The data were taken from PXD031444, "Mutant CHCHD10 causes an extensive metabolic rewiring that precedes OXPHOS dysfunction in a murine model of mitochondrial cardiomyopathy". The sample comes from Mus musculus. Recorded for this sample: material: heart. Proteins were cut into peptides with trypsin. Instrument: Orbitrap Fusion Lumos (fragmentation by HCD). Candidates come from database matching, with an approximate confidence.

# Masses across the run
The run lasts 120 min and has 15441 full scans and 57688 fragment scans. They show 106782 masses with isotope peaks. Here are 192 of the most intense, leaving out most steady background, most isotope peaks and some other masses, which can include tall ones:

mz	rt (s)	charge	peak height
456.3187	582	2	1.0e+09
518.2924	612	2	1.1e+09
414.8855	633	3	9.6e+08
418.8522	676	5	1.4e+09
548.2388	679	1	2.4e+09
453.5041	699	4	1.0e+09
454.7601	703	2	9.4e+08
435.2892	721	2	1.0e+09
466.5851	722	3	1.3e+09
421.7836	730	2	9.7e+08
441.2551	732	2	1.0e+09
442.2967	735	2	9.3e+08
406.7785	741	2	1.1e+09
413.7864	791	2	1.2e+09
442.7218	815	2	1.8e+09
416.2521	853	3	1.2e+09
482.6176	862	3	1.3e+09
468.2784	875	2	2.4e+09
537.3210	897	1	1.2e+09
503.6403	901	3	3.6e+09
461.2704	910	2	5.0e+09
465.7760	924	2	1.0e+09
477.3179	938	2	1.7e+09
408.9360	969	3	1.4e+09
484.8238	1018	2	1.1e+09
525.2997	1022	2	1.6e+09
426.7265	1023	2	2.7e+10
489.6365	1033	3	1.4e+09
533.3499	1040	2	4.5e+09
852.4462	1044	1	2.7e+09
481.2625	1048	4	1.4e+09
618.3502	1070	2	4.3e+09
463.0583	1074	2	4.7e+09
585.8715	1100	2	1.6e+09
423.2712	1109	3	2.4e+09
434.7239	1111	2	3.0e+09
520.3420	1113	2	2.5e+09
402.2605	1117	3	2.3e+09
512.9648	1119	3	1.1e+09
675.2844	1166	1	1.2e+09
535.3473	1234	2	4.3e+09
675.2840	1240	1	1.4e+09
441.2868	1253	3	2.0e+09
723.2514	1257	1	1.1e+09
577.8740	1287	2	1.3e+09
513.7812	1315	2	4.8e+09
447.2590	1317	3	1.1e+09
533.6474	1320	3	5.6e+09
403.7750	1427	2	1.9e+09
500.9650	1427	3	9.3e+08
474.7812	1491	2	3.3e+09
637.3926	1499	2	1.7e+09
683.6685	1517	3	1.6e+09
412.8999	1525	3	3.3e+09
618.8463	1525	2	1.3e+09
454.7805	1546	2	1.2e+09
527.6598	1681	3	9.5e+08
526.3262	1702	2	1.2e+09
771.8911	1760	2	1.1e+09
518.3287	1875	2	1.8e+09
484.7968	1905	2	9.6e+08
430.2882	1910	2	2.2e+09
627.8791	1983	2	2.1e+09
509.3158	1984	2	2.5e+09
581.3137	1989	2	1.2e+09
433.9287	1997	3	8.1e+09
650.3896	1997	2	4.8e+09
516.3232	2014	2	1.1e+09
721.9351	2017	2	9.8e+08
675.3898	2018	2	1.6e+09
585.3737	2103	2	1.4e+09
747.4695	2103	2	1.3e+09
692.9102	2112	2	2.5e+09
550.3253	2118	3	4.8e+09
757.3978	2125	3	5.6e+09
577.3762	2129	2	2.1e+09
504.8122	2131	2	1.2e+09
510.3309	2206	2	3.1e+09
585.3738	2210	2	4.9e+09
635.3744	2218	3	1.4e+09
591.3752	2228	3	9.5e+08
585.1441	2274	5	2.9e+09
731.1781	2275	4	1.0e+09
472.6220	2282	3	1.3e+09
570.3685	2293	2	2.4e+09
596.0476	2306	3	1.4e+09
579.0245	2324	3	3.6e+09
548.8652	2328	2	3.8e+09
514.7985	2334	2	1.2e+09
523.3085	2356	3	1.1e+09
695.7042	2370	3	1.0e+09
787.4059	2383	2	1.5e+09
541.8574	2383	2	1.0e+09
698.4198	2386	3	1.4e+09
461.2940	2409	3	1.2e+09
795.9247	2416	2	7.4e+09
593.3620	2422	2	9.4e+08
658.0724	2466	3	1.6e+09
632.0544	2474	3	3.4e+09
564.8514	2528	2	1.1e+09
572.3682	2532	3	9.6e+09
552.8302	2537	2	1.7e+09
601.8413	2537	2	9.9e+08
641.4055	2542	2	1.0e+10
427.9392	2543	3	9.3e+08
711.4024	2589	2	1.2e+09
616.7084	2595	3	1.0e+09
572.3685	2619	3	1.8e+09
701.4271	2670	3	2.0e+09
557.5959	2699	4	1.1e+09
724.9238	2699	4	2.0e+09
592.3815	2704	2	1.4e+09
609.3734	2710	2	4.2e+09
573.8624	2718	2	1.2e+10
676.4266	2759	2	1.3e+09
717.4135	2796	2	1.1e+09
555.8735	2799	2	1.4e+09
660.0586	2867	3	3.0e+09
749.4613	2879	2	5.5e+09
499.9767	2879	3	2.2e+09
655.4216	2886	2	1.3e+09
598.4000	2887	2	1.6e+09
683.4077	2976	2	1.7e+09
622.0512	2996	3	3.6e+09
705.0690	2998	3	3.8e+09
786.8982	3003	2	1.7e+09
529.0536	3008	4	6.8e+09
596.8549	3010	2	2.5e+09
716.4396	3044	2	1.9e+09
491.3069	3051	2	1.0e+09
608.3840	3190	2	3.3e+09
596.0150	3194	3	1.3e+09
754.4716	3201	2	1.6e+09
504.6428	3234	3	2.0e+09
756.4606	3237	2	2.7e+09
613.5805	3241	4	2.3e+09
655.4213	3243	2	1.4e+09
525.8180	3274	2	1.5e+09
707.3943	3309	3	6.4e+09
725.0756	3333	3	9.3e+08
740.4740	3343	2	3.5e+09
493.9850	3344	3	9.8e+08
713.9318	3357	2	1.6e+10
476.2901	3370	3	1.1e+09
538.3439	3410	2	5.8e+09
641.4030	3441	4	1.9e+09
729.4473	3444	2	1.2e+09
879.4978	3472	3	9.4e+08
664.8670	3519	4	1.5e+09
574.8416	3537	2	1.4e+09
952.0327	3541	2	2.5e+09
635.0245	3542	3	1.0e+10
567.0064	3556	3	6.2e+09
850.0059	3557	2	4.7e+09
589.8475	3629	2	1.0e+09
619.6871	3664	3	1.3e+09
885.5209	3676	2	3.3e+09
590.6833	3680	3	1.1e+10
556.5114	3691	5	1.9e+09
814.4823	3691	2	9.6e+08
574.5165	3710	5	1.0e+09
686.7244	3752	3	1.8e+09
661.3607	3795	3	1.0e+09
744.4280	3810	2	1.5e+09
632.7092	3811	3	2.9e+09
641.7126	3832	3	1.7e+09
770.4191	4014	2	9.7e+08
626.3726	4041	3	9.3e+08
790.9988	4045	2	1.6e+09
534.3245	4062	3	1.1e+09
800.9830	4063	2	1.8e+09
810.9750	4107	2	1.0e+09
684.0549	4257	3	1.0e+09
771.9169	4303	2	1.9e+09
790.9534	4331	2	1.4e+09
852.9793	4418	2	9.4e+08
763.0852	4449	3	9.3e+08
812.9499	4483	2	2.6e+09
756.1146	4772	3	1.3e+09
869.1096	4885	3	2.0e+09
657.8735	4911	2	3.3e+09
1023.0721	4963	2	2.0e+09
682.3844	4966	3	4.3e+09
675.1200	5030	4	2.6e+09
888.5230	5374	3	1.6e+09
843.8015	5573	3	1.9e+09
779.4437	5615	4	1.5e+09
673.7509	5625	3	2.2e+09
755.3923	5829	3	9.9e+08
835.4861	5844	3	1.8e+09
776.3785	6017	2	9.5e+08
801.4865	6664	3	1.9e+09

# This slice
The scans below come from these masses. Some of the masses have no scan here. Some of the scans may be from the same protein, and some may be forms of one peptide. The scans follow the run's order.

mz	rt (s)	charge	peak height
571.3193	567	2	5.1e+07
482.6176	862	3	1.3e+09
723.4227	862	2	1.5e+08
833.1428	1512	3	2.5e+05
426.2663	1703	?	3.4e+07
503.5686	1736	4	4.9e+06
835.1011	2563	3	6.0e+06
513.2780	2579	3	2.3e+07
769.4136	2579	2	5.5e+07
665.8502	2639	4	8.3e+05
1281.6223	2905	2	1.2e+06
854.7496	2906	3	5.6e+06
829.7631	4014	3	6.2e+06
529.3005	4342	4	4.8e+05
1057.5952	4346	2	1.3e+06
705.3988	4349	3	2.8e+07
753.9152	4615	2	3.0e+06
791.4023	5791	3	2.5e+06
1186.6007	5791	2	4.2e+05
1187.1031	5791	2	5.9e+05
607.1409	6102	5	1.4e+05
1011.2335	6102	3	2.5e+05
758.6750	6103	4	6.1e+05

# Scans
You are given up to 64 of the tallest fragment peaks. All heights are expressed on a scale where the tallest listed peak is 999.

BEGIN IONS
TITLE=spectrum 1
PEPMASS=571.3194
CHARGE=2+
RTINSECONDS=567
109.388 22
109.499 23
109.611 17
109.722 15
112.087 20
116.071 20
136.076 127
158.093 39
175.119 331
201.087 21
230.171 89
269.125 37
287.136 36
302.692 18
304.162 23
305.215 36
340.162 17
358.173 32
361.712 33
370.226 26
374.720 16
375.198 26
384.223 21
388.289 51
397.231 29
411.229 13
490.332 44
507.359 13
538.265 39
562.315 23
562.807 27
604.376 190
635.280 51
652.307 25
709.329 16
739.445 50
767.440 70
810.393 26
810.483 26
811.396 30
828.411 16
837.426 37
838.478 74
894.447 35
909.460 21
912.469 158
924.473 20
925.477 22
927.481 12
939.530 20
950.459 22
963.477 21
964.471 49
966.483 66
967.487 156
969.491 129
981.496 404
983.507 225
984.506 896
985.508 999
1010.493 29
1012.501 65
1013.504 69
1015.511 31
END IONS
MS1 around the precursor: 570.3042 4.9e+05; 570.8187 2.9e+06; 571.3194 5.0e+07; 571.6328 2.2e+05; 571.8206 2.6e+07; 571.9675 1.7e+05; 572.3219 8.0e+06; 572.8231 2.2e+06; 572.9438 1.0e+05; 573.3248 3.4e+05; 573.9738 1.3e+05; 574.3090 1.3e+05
Top candidate: K[TMTpro]GNYAER
How sure: highly likely, 90%
Protein: Histone H2A.J (H2aj, Q8R1M2) (or a close relative)
Assignments:
175.119 → y1
604.376 → b3
136.076 → imm Y
838.478 → b5
767.440 → b4
635.280 → y5-NH3
739.445 → a4
490.332 → b2
538.265 → y4
158.093 → y1-NH3
287.136 → y2-NH3
305.215 → tag ion
358.173 → y3-NH3
562.807 → precursor-NH3^2+
810.483 → a5
375.198 → y3
652.307 → y5
562.315 → precursor-H2O^2+
304.162 → y2
384.223 → b4^2+
112.087 → imm R-NH3
709.329 → y6
411.229 → b5-NH3^2+

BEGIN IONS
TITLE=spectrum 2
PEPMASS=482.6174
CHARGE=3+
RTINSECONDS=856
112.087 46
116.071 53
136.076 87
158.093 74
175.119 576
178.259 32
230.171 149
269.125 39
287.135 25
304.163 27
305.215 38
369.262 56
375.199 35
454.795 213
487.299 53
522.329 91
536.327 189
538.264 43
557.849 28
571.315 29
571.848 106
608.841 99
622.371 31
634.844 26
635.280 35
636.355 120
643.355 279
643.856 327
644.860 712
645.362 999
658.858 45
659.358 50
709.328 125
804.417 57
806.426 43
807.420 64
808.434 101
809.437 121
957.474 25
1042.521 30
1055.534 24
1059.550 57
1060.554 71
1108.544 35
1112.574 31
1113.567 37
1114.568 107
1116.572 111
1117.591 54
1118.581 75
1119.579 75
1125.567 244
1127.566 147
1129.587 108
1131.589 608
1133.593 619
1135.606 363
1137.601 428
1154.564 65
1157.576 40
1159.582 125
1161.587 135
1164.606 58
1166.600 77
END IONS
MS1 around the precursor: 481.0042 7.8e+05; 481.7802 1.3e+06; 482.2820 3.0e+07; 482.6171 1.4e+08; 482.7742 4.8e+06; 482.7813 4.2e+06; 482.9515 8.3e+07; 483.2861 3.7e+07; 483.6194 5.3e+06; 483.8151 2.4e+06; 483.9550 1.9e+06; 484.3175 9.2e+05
Compared with scan 1, the neutral mass is about 304.21 Da heavier. Recurring here: scan 1's y1, y2, y3, y4 and y6. Moved by the same mass, divided by the ion's charge: that scan's b4^2+ to 536.327.
Top candidate: [TMTpro]-K[TMTpro]GNYAER
How sure: almost certain, 99%
Protein: Histone H2A.J (H2aj, Q8R1M2) (or a close relative)
Assignments:
175.119 → y1
454.795 → b3^2+
536.327 → b4^2+
709.328 → y6
571.848 → b5^2+
136.076 → imm Y
158.093 → y1-NH3
369.262 → b1^2+
112.087 → imm R-NH3
538.264 → y4
305.215 → tag ion
375.199 → y3
635.280 → y5-NH3
304.163 → y2
287.135 → y2-NH3

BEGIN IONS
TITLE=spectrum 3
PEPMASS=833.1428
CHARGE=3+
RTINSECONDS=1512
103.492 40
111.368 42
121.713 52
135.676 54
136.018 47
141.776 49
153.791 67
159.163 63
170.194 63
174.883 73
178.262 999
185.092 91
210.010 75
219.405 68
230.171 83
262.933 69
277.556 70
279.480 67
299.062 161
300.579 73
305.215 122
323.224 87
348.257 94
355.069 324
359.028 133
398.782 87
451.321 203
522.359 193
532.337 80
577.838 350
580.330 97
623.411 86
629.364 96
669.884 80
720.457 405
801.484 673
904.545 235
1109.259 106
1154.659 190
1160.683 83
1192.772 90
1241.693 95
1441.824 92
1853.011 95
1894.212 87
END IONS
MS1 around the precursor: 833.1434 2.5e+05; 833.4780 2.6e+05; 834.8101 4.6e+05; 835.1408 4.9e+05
Top candidate: [TMTpro]-K[TMTpro]SQSDSPPASPSPTAK[TMTpro]
How sure: almost certain, 99%
Protein: Protein phosphatase 1, regulatory subunit 12B (Ppp1r12b, A0A571BGD8)
Assignments:
720.457 → y4
577.838 → b5^2+
904.545 → y6
451.321 → y1
522.359 → y2
1154.659 → b5
305.215 → tag ion
580.330 → y9^2+
1241.693 → b6
623.411 → y3
669.884 → b7^2+

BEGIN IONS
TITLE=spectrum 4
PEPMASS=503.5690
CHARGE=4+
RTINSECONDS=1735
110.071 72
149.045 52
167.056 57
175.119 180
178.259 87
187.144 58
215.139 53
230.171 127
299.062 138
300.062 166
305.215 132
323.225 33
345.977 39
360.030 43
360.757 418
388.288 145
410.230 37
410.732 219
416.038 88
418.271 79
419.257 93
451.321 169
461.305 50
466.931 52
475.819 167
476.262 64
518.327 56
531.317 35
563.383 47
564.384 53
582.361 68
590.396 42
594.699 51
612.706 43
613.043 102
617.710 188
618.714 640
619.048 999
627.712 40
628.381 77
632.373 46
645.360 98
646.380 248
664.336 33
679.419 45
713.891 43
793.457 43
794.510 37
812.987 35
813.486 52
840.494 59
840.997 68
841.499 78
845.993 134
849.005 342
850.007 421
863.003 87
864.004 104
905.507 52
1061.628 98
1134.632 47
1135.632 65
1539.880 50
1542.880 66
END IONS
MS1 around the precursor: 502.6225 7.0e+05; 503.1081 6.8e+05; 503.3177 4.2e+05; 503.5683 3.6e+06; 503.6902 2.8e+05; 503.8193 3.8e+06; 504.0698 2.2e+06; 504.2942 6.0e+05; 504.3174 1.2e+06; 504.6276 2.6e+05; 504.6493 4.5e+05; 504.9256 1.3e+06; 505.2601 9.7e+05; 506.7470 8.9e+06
Top candidate: [TMTpro]-NVK[TMTpro]PEDIK[TMTpro]R
How sure: almost certain, 99%
Protein: Mitochondrial-processing peptidase subunit alpha (Pmpca, Q9DC61)
Assignments:
360.757 → y3^2+
646.380 → b6^2+
175.119 → y1
475.819 → b3^2+
305.215 → tag ion
1061.628 → y6
419.257 → b1
418.271 → y4^2+
518.327 → b2
590.396 → y2-NH3
531.317 → y6^2+

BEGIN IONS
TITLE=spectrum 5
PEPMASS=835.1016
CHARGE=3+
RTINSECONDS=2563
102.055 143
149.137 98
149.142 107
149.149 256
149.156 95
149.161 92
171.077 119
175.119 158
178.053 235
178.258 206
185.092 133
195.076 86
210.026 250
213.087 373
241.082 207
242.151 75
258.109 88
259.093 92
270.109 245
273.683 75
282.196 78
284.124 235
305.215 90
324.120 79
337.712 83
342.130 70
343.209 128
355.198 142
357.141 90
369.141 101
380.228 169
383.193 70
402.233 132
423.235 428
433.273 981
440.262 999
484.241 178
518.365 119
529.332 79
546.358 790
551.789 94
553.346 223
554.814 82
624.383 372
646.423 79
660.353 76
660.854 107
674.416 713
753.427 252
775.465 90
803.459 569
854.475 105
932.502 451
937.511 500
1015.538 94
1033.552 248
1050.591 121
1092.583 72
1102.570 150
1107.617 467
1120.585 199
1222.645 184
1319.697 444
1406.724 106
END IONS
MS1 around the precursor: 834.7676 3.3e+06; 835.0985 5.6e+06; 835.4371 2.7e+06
Top candidate: [TMTpro]-QLQEETSPDGIM[Oxidation]TEALPPAR
How sure: highly likely, 90%
Protein: NADH dehydrogenase [ubiquinone] 1 beta subcomplex subunit 9 (Ndufb9, Q9CQJ8)
Assignments:
440.262 → y4
433.273 → b1
546.358 → b2
674.416 → b3
803.459 → b4
937.511 → y9-CH4SO
1107.617 → y11-CH4SO
932.502 → b5
1319.697 → y13-CH4SO
423.235 → y4-NH3
213.087 → int(PD)
624.383 → y6
753.427 → y7
1033.552 → b6
270.109 → int(PDG)
553.346 → y5
241.082 → int(EE-H2O)
1120.585 → b7
1222.645 → y12-CH4SO
175.119 → y1
1102.570 → b7-H2O
102.055 → imm E
185.092 → int(SP)
343.209 → y3
1050.591 → y10-CH4SO
518.365 → a2
1406.724 → y14-CH4SO
854.475 → y8
1015.538 → b6-H2O
259.093 → int(EE)
305.215 → tag ion
357.141 → int(SPDG)
775.465 → a4
258.109 → int(QE)
529.332 → b2-NH3
646.423 → a3
242.151 → int(LQ)
1092.583 → a7
383.193 → int(PDGI)

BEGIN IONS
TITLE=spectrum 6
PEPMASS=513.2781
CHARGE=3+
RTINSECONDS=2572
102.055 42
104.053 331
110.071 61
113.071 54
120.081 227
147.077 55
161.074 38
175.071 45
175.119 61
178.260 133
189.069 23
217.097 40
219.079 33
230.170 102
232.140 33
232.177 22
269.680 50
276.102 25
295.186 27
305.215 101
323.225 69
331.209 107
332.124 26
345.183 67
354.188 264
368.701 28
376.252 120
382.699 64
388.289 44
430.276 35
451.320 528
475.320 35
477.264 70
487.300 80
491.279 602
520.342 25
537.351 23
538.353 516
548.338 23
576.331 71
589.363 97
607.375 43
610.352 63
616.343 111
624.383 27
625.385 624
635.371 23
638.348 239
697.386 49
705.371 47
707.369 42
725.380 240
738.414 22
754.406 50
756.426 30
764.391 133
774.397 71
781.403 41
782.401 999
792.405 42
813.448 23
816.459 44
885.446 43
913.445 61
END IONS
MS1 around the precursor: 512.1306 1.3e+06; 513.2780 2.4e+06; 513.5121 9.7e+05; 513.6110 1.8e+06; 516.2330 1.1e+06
Top candidate: [TMTpro]-ADFSGMSSK[TMTpro]
How sure: almost certain, 99%
Protein: Serpin B6 (Serpinb6, Q60854)
Assignments:
782.401 → b5
625.385 → y3
491.279 → b2
451.320 → y1
538.353 → y2
104.053 → imm M
725.380 → b4
638.348 → b3
120.081 → imm F
764.391 → b5-H2O
376.252 → b1
305.215 → tag ion
610.352 → a3
913.445 → b6
147.077 → int(SS-CO)
754.406 → a5
269.680 → y2^2+
697.386 → a4
175.071 → int(SS)
885.446 → a6
607.375 → y3-H2O
707.369 → b4-H2O
161.074 → int(GM-CO)
219.079 → int(MS)
756.426 → y4
276.102 → int(SGM)
520.342 → y2-H2O
813.448 → y5
189.069 → int(GM)
738.414 → y4-H2O

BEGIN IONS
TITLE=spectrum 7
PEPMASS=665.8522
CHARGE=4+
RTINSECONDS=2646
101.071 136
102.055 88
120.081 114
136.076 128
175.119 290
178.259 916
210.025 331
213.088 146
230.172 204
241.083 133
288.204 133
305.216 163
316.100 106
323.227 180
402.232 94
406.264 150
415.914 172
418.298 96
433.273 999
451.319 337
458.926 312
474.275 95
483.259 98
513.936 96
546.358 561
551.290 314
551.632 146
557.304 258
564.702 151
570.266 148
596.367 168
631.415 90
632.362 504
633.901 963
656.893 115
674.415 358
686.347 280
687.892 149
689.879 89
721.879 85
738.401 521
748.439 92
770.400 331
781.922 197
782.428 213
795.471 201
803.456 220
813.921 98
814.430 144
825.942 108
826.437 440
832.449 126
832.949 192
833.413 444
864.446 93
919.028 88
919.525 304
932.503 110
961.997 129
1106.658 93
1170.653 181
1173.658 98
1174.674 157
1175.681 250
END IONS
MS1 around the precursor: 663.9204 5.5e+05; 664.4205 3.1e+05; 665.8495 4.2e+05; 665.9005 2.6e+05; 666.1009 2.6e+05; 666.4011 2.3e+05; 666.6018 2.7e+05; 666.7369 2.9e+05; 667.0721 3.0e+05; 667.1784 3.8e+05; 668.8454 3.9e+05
Top candidate: [TMTpro]-QLQEETSPDGIM[Oxidation]TEALPPARR picked at isotope +1
How sure: highly likely, 95%
Protein: NADH dehydrogenase [ubiquinone] 1 beta subcomplex subunit 9 (Ndufb9, Q9CQJ8)
Assignments:
433.273 → b1
546.358 → b2
738.401 → y14-CH4SO^2+
674.415 → b3
770.400 → y14^2+
175.119 → y1
803.456 → b4
782.428 → y15-CH4SO^2+ isotope
781.922 → y15-CH4SO^2+
596.367 → y5
305.216 → tag ion
814.430 → y15^2+ isotope
101.071 → imm Q
932.503 → b5
813.921 → y15^2+
513.936 → y14^3+
864.446 → y16^2+
689.879 → y13-CH4SO^2+
102.055 → imm E
721.879 → y13^2+

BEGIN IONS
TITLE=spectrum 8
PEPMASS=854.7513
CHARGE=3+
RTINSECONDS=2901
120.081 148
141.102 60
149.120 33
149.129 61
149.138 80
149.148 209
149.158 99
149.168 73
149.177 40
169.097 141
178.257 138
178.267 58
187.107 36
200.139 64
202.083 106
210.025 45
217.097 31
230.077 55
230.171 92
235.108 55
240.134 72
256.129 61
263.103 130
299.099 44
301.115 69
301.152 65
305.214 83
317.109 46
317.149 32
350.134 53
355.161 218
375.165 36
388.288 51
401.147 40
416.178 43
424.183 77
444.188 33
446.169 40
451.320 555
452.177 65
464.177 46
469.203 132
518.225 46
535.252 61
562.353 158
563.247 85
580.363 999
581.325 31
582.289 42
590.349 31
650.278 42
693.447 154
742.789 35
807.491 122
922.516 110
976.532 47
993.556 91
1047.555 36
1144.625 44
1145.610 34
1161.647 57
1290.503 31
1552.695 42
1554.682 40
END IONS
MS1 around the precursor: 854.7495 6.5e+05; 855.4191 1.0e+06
Top candidate: FDSNVSGQSSFGTSPAADNIEK[TMTpro]
How sure: almost certain, 99%
Protein: OCIA domain-containing protein 1 (Ociad1, Q9CRD0)
Assignments:
580.363 → y2
451.320 → y1
355.161 → int(PAAD)
562.353 → y2-H2O
693.447 → y3
120.081 → imm F
169.097 → int(PA)
469.203 → int(PAADN)
263.103 → b2
807.491 → y4
922.516 → y5
202.083 → int(SN)
993.556 → y6
563.247 → b5
305.214 → tag ion
240.134 → int(PAA)
301.115 → int(ADN)
301.152 → int(SNV)
535.252 → a5
256.129 → int(SPA)
141.102 → int(PA-CO)
1161.647 → y8
235.108 → a2
230.077 → int(DN)
350.134 → b3
976.532 → y6-NH3
317.109 → int(DSN)
464.177 → b4
299.099 → int(DSN-H2O)
1144.625 → y8-NH3
416.178 → int(DSNV)
650.278 → b6
582.289 → int(PAADNI)
446.169 → b4-H2O
1047.555 → y7-NH3
187.107 → int(VS)
581.325 → y8^2+

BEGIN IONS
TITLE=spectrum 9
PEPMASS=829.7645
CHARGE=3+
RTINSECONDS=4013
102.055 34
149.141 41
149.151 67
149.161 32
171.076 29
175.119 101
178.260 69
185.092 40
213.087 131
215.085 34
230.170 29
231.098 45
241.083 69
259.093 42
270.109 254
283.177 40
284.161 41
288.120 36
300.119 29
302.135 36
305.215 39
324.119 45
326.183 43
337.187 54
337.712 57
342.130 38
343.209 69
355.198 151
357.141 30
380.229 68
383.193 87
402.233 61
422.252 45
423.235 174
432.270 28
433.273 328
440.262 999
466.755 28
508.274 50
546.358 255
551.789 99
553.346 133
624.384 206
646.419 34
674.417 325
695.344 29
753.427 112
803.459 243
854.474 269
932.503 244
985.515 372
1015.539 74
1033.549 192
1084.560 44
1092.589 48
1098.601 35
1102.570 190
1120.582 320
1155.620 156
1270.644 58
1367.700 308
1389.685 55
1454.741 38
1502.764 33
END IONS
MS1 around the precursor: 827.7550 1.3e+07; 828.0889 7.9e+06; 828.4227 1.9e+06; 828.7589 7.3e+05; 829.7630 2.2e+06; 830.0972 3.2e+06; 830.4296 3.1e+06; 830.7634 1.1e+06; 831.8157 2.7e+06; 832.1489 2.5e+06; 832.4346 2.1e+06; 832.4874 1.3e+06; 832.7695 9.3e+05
Against scan 5, the neutral mass is about 16.01 Da lighter. Shared peaks include scan 5's b7, y1, y3, y4, y5, y6, y7 and y8.
Top candidate: [TMTpro]-QLQEETSPDGIMTEALPPAR
How sure: almost certain, 99%
Protein: NADH dehydrogenase [ubiquinone] 1 beta subcomplex subunit 9 (Ndufb9, Q9CQJ8)
Assignments:
440.262 → y4
985.515 → y9
433.273 → b1
674.417 → b3
1120.582 → b7
1367.700 → y13
854.474 → y8
546.358 → b2
270.109 → int(PDG)
932.503 → b5
803.459 → b4
624.384 → y6
1033.549 → b6
1102.570 → b7-H2O
423.235 → y4-NH3
1155.620 → y11
553.346 → y5
213.087 → int(PD)
753.427 → y7
175.119 → y1
383.193 → int(PDGI)
1015.539 → b6-H2O
241.083 → int(EE-H2O)
343.209 → y3
1270.644 → y12
1389.685 → b10
1092.589 → a7
231.098 → int(ET)
422.252 → y4-H2O
326.183 → y3-NH3
259.093 → int(EE)
185.092 → int(SP)
305.215 → tag ion
1454.741 → y14
302.135 → int(TEA)
1098.601 → y10
646.419 → a3
102.055 → imm E
1502.764 → b11
357.141 → int(SPDG)
300.119 → int(SPD)

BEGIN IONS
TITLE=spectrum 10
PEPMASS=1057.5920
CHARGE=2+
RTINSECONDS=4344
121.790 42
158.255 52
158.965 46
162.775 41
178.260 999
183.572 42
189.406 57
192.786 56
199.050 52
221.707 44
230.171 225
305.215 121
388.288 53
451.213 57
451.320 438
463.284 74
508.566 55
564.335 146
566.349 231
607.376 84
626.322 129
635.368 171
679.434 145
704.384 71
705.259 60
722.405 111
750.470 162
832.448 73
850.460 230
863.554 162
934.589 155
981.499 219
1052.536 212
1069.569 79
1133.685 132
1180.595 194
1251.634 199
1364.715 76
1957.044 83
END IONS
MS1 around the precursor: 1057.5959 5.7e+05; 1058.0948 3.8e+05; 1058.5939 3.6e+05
Top candidate: [TMTpro]-GTTASQMAQALALDK[TMTpro]
How sure: almost certain, 99%
Protein: Serpin B6 (Serpinb6, Q60854)
Assignments:
451.320 → y1
566.349 → y2
850.460 → b6
981.499 → b7
1052.536 → b8
1251.634 → b10
1180.595 → b9
635.368 → b4
863.554 → y5
750.470 → y4
934.589 → y6
564.335 → b3
679.434 → y3
1133.685 → y8
305.215 → tag ion
722.405 → b5
607.376 → a4
1364.715 → b11
463.284 → b2
832.448 → b6-H2O
704.384 → b5-H2O

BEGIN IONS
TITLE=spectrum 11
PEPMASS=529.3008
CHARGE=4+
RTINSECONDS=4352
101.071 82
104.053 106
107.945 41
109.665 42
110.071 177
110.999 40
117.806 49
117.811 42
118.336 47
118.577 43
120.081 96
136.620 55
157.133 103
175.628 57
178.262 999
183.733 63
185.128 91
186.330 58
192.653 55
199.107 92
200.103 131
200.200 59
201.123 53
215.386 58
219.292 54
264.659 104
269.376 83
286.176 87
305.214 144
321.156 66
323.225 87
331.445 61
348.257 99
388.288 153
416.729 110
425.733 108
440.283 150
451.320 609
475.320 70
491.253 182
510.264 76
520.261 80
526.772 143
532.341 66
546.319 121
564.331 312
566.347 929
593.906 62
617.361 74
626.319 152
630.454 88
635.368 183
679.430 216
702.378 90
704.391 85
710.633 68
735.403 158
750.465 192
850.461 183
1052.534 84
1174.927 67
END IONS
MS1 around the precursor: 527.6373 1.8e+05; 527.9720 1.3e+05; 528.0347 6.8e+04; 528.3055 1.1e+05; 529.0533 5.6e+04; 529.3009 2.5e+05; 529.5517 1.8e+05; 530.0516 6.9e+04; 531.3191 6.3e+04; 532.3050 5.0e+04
The same neutral mass as scan 10, at another charge and at about the same time. Recurring here: scan 10's b3, b4, b6, b8, y1, y2, y3 and y4.
Top candidate: [TMTpro]-GTTASQMAQALALDK[TMTpro]
How sure: almost certain, 99%
Protein: Serpin B6 (Serpinb6, Q60854)
Assignments:
566.347 → y2
451.320 → y1
564.331 → b3
679.430 → y3
750.465 → y4
850.461 → b6
635.368 → b4
305.214 → tag ion
546.319 → b3-H2O
104.053 → imm M
704.391 → b5-H2O
1052.534 → b8
101.071 → imm Q
617.361 → b4-H2O

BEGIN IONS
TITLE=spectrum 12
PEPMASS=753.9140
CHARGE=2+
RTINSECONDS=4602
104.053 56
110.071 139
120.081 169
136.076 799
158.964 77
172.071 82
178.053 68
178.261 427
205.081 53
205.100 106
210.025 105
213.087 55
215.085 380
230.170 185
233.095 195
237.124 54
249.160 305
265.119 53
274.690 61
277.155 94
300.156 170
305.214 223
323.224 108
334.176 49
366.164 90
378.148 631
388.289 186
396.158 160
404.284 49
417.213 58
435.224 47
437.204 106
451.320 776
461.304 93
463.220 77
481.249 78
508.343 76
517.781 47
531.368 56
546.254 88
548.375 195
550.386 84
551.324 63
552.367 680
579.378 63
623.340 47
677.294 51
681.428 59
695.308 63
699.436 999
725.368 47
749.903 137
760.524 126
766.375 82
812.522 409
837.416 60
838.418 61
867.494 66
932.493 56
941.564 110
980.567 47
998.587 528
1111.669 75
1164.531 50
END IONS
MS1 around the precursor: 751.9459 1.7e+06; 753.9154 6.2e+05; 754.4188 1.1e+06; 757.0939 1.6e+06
Top candidate: MTYIGEIFTK[TMTpro]
How sure: almost certain, 99%
Protein: Serpin B6 (Serpinb6, Q60854)
Assignments:
699.436 → y3
136.076 → imm Y
451.320 → y1
552.367 → y2
378.148 → b3-H2O
998.587 → y6
812.522 → y4
215.085 → b2-H2O
249.160 → int(YI-CO)
305.214 → tag ion
233.095 → b2
300.156 → int(IGE)
120.081 → imm F
396.158 → b3
941.564 → y5
205.100 → a2
277.155 → int(YI)
463.220 → int(YIGE)
1111.669 → y7
695.308 → b6
681.428 → y3-H2O
104.053 → imm M
237.124 → int(TY-CO)
265.119 → int(TY)
677.294 → b6-H2O
334.176 → int(YIG)
980.567 → y6-H2O
435.224 → int(TYIG)

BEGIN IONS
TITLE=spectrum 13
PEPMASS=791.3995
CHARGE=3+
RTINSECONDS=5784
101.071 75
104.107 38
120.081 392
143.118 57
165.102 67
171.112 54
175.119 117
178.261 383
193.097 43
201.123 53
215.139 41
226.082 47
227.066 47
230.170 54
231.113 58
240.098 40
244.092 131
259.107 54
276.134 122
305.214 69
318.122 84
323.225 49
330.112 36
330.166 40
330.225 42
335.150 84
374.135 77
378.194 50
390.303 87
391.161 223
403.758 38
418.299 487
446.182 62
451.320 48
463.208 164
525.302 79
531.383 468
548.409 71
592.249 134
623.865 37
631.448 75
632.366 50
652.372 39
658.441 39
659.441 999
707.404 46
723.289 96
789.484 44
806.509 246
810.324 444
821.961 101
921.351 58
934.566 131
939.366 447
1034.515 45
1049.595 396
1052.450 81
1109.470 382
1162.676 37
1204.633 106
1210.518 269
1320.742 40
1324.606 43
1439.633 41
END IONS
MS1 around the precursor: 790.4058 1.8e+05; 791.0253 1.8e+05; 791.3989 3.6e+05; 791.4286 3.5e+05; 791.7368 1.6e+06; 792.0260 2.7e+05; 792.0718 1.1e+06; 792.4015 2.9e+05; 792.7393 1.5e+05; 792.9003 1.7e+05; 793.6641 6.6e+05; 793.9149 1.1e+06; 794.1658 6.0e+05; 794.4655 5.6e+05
Top candidate: [TMTpro]-LLQFQDLTGIESMEQC[Carbamidomethyl]R
How sure: almost certain, 99%
Protein: FAS-associated factor 2 (Faf2, Q3TDN2)
Assignments:
659.441 → b3
418.299 → b1
531.383 → b2
939.366 → y7
810.324 → y6
1049.595 → b6
120.081 → imm F
1109.470 → y9
1210.518 → y10
806.509 → b4
391.161 → int(FQD)
463.208 → y3
592.249 → y4
244.092 → int(QD)
934.566 → b5
276.134 → int(QF)
175.119 → y1
723.289 → y5
390.303 → a1
335.150 → y2
318.122 → y2-NH3
1052.450 → y8
101.071 → imm Q
631.448 → a3
305.214 → tag ion
446.182 → y3-NH3
921.351 → y7-H2O
143.118 → int(GI-CO)
171.112 → int(GI)
789.484 → b4-NH3
215.139 → int(LT)
1320.742 → b9
330.166 → int(DLT)
1162.676 → b7

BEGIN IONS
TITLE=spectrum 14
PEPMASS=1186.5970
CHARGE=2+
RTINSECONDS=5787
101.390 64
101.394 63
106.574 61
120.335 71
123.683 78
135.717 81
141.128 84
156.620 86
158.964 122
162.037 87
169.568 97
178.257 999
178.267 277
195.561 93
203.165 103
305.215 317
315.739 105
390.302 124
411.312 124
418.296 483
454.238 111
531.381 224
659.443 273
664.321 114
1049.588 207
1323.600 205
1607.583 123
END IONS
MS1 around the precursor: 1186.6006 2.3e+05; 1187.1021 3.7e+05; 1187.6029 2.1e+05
The same neutral mass as scan 13, at another charge and at about the same time. The peaks in common include scan 13's b1, b2, b3 and b6.
Top candidate: [TMTpro]-LLQFQDLTGIESMEQC[Carbamidomethyl]R
How sure: highly likely, 90%
Protein: FAS-associated factor 2 (Faf2, Q3TDN2)
Assignments:
418.296 → b1
305.215 → tag ion
659.443 → b3
531.381 → b2
1049.588 → b6
1323.600 → y11
390.302 → a1

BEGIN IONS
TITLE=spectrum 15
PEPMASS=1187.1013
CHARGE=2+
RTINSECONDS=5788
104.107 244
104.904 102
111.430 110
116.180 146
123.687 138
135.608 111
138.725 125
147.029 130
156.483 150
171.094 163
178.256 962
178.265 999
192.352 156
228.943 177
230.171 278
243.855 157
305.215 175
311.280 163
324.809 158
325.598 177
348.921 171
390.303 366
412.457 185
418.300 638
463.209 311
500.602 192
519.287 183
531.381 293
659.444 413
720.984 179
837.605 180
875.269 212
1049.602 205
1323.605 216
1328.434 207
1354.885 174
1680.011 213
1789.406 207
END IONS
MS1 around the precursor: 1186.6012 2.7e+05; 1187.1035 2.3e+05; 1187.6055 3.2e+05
Top candidate: [TMTpro]-LLQFQDLTGIESMEQC[Carbamidomethyl]R picked at isotope +1
How sure: highly likely, 85%
Protein: FAS-associated factor 2 (Faf2, Q3TDN2)
Assignments:
418.300 → b1
659.444 → b3
390.303 → a1
463.209 → y3
531.381 → b2
1323.605 → y11
1049.602 → b6
305.215 → tag ion

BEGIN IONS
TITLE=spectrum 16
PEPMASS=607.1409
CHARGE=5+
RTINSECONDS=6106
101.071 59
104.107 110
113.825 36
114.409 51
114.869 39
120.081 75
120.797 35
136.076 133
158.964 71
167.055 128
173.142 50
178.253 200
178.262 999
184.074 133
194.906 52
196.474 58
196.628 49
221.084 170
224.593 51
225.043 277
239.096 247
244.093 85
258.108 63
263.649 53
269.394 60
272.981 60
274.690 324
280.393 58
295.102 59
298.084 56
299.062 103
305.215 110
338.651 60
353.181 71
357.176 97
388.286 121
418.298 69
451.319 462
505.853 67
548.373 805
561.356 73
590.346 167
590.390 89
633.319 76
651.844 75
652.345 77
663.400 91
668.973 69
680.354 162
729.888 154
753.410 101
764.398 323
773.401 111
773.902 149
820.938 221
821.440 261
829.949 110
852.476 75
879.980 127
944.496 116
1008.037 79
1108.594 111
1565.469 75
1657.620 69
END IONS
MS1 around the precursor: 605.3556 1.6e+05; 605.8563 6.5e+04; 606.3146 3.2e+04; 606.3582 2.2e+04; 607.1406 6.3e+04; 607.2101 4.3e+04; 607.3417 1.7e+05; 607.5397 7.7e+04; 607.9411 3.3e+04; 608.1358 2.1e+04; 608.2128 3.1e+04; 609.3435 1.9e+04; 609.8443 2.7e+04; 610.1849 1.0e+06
Top candidate: [TMTpro]-IGDYVQQHGGVSLVEQLLQDPK[TMTpro]
How sure: almost certain, 99%
Protein: Histidine--tRNA ligase, cytoplasmic (Hars1, Q61035)
Assignments:
548.373 → y2
451.319 → y1
274.690 → y2^2+
764.398 → b12-H2O^2+
821.440 → b13-NH3^2+
820.938 → b13-H2O^2+
590.346 → b3
680.354 → b10^2+
729.888 → b11^2+
773.902 → b12^2+ isotope
136.076 → imm Y
773.401 → b12^2+
1108.594 → b7
305.215 → tag ion
829.949 → b13^2+
753.410 → b4
357.176 → int(VEQ)
663.400 → y3
244.093 → int(QD)
1008.037 → b16^2+
652.345 → b9^2+ isotope
852.476 → b5
651.844 → b9^2+
418.298 → b1
258.108 → int(EQ)
101.071 → imm Q

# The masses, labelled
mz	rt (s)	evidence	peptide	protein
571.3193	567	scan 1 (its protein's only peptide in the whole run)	K[TMTpro]GNYAER	H2aj (or a close relative) (rests on one peptide)
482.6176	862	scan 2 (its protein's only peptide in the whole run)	[TMTpro]-K[TMTpro]GNYAER	H2aj (or a close relative) (rests on one peptide)
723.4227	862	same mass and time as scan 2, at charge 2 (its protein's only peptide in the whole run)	[TMTpro]-K[TMTpro]GNYAER	H2aj (or a close relative) (rests on one peptide)
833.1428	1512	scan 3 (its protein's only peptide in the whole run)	[TMTpro]-K[TMTpro]SQSDSPPASPSPTAK[TMTpro]	Ppp1r12b (rests on one peptide)
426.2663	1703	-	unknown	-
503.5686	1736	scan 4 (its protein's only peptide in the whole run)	[TMTpro]-NVK[TMTpro]PEDIK[TMTpro]R	Pmpca (rests on one peptide)
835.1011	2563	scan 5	[TMTpro]-QLQEETSPDGIM[Oxidation]TEALPPAR	Ndufb9
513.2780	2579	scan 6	[TMTpro]-ADFSGMSSK[TMTpro]	Serpinb6
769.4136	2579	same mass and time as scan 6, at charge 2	[TMTpro]-ADFSGMSSK[TMTpro]	Serpinb6
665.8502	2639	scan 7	[TMTpro]-QLQEETSPDGIM[Oxidation]TEALPPARR picked at isotope +1	Ndufb9
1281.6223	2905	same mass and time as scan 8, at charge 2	FDSNVSGQSSFGTSPAADNIEK[TMTpro]	Ociad1
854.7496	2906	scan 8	FDSNVSGQSSFGTSPAADNIEK[TMTpro]	Ociad1
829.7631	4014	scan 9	[TMTpro]-QLQEETSPDGIMTEALPPAR	Ndufb9
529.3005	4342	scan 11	[TMTpro]-GTTASQMAQALALDK[TMTpro]	Serpinb6
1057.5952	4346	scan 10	[TMTpro]-GTTASQMAQALALDK[TMTpro]	Serpinb6
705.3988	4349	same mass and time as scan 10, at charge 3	[TMTpro]-GTTASQMAQALALDK[TMTpro]	Serpinb6
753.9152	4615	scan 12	MTYIGEIFTK[TMTpro]	Serpinb6
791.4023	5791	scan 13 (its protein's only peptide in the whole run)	[TMTpro]-LLQFQDLTGIESMEQC[Carbamidomethyl]R	Faf2 (rests on one peptide)
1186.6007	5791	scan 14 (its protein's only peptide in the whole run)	[TMTpro]-LLQFQDLTGIESMEQC[Carbamidomethyl]R	Faf2 (rests on one peptide)
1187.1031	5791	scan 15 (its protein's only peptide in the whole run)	[TMTpro]-LLQFQDLTGIESMEQC[Carbamidomethyl]R picked at isotope +1	Faf2 (rests on one peptide)
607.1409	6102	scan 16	[TMTpro]-IGDYVQQHGGVSLVEQLLQDPK[TMTpro]	Hars1
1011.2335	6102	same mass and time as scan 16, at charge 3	[TMTpro]-IGDYVQQHGGVSLVEQLLQDPK[TMTpro]	Hars1
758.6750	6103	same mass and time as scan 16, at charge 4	[TMTpro]-IGDYVQQHGGVSLVEQLLQDPK[TMTpro]	Hars1

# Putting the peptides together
- Scans 5, 7 and 9: 2 peptides of NADH dehydrogenase [ubiquinone] 1 beta subcomplex subunit 9 (Ndufb9, Q9CQJ8). These scans cover residues 139-159 of its 179 residues.
- Scans 6, 10, 11 and 12: 3 peptides of Serpin B6 (Serpinb6, Q60854). These scans cover residues 47-61, 210-219 and 301-309 of its 378 residues.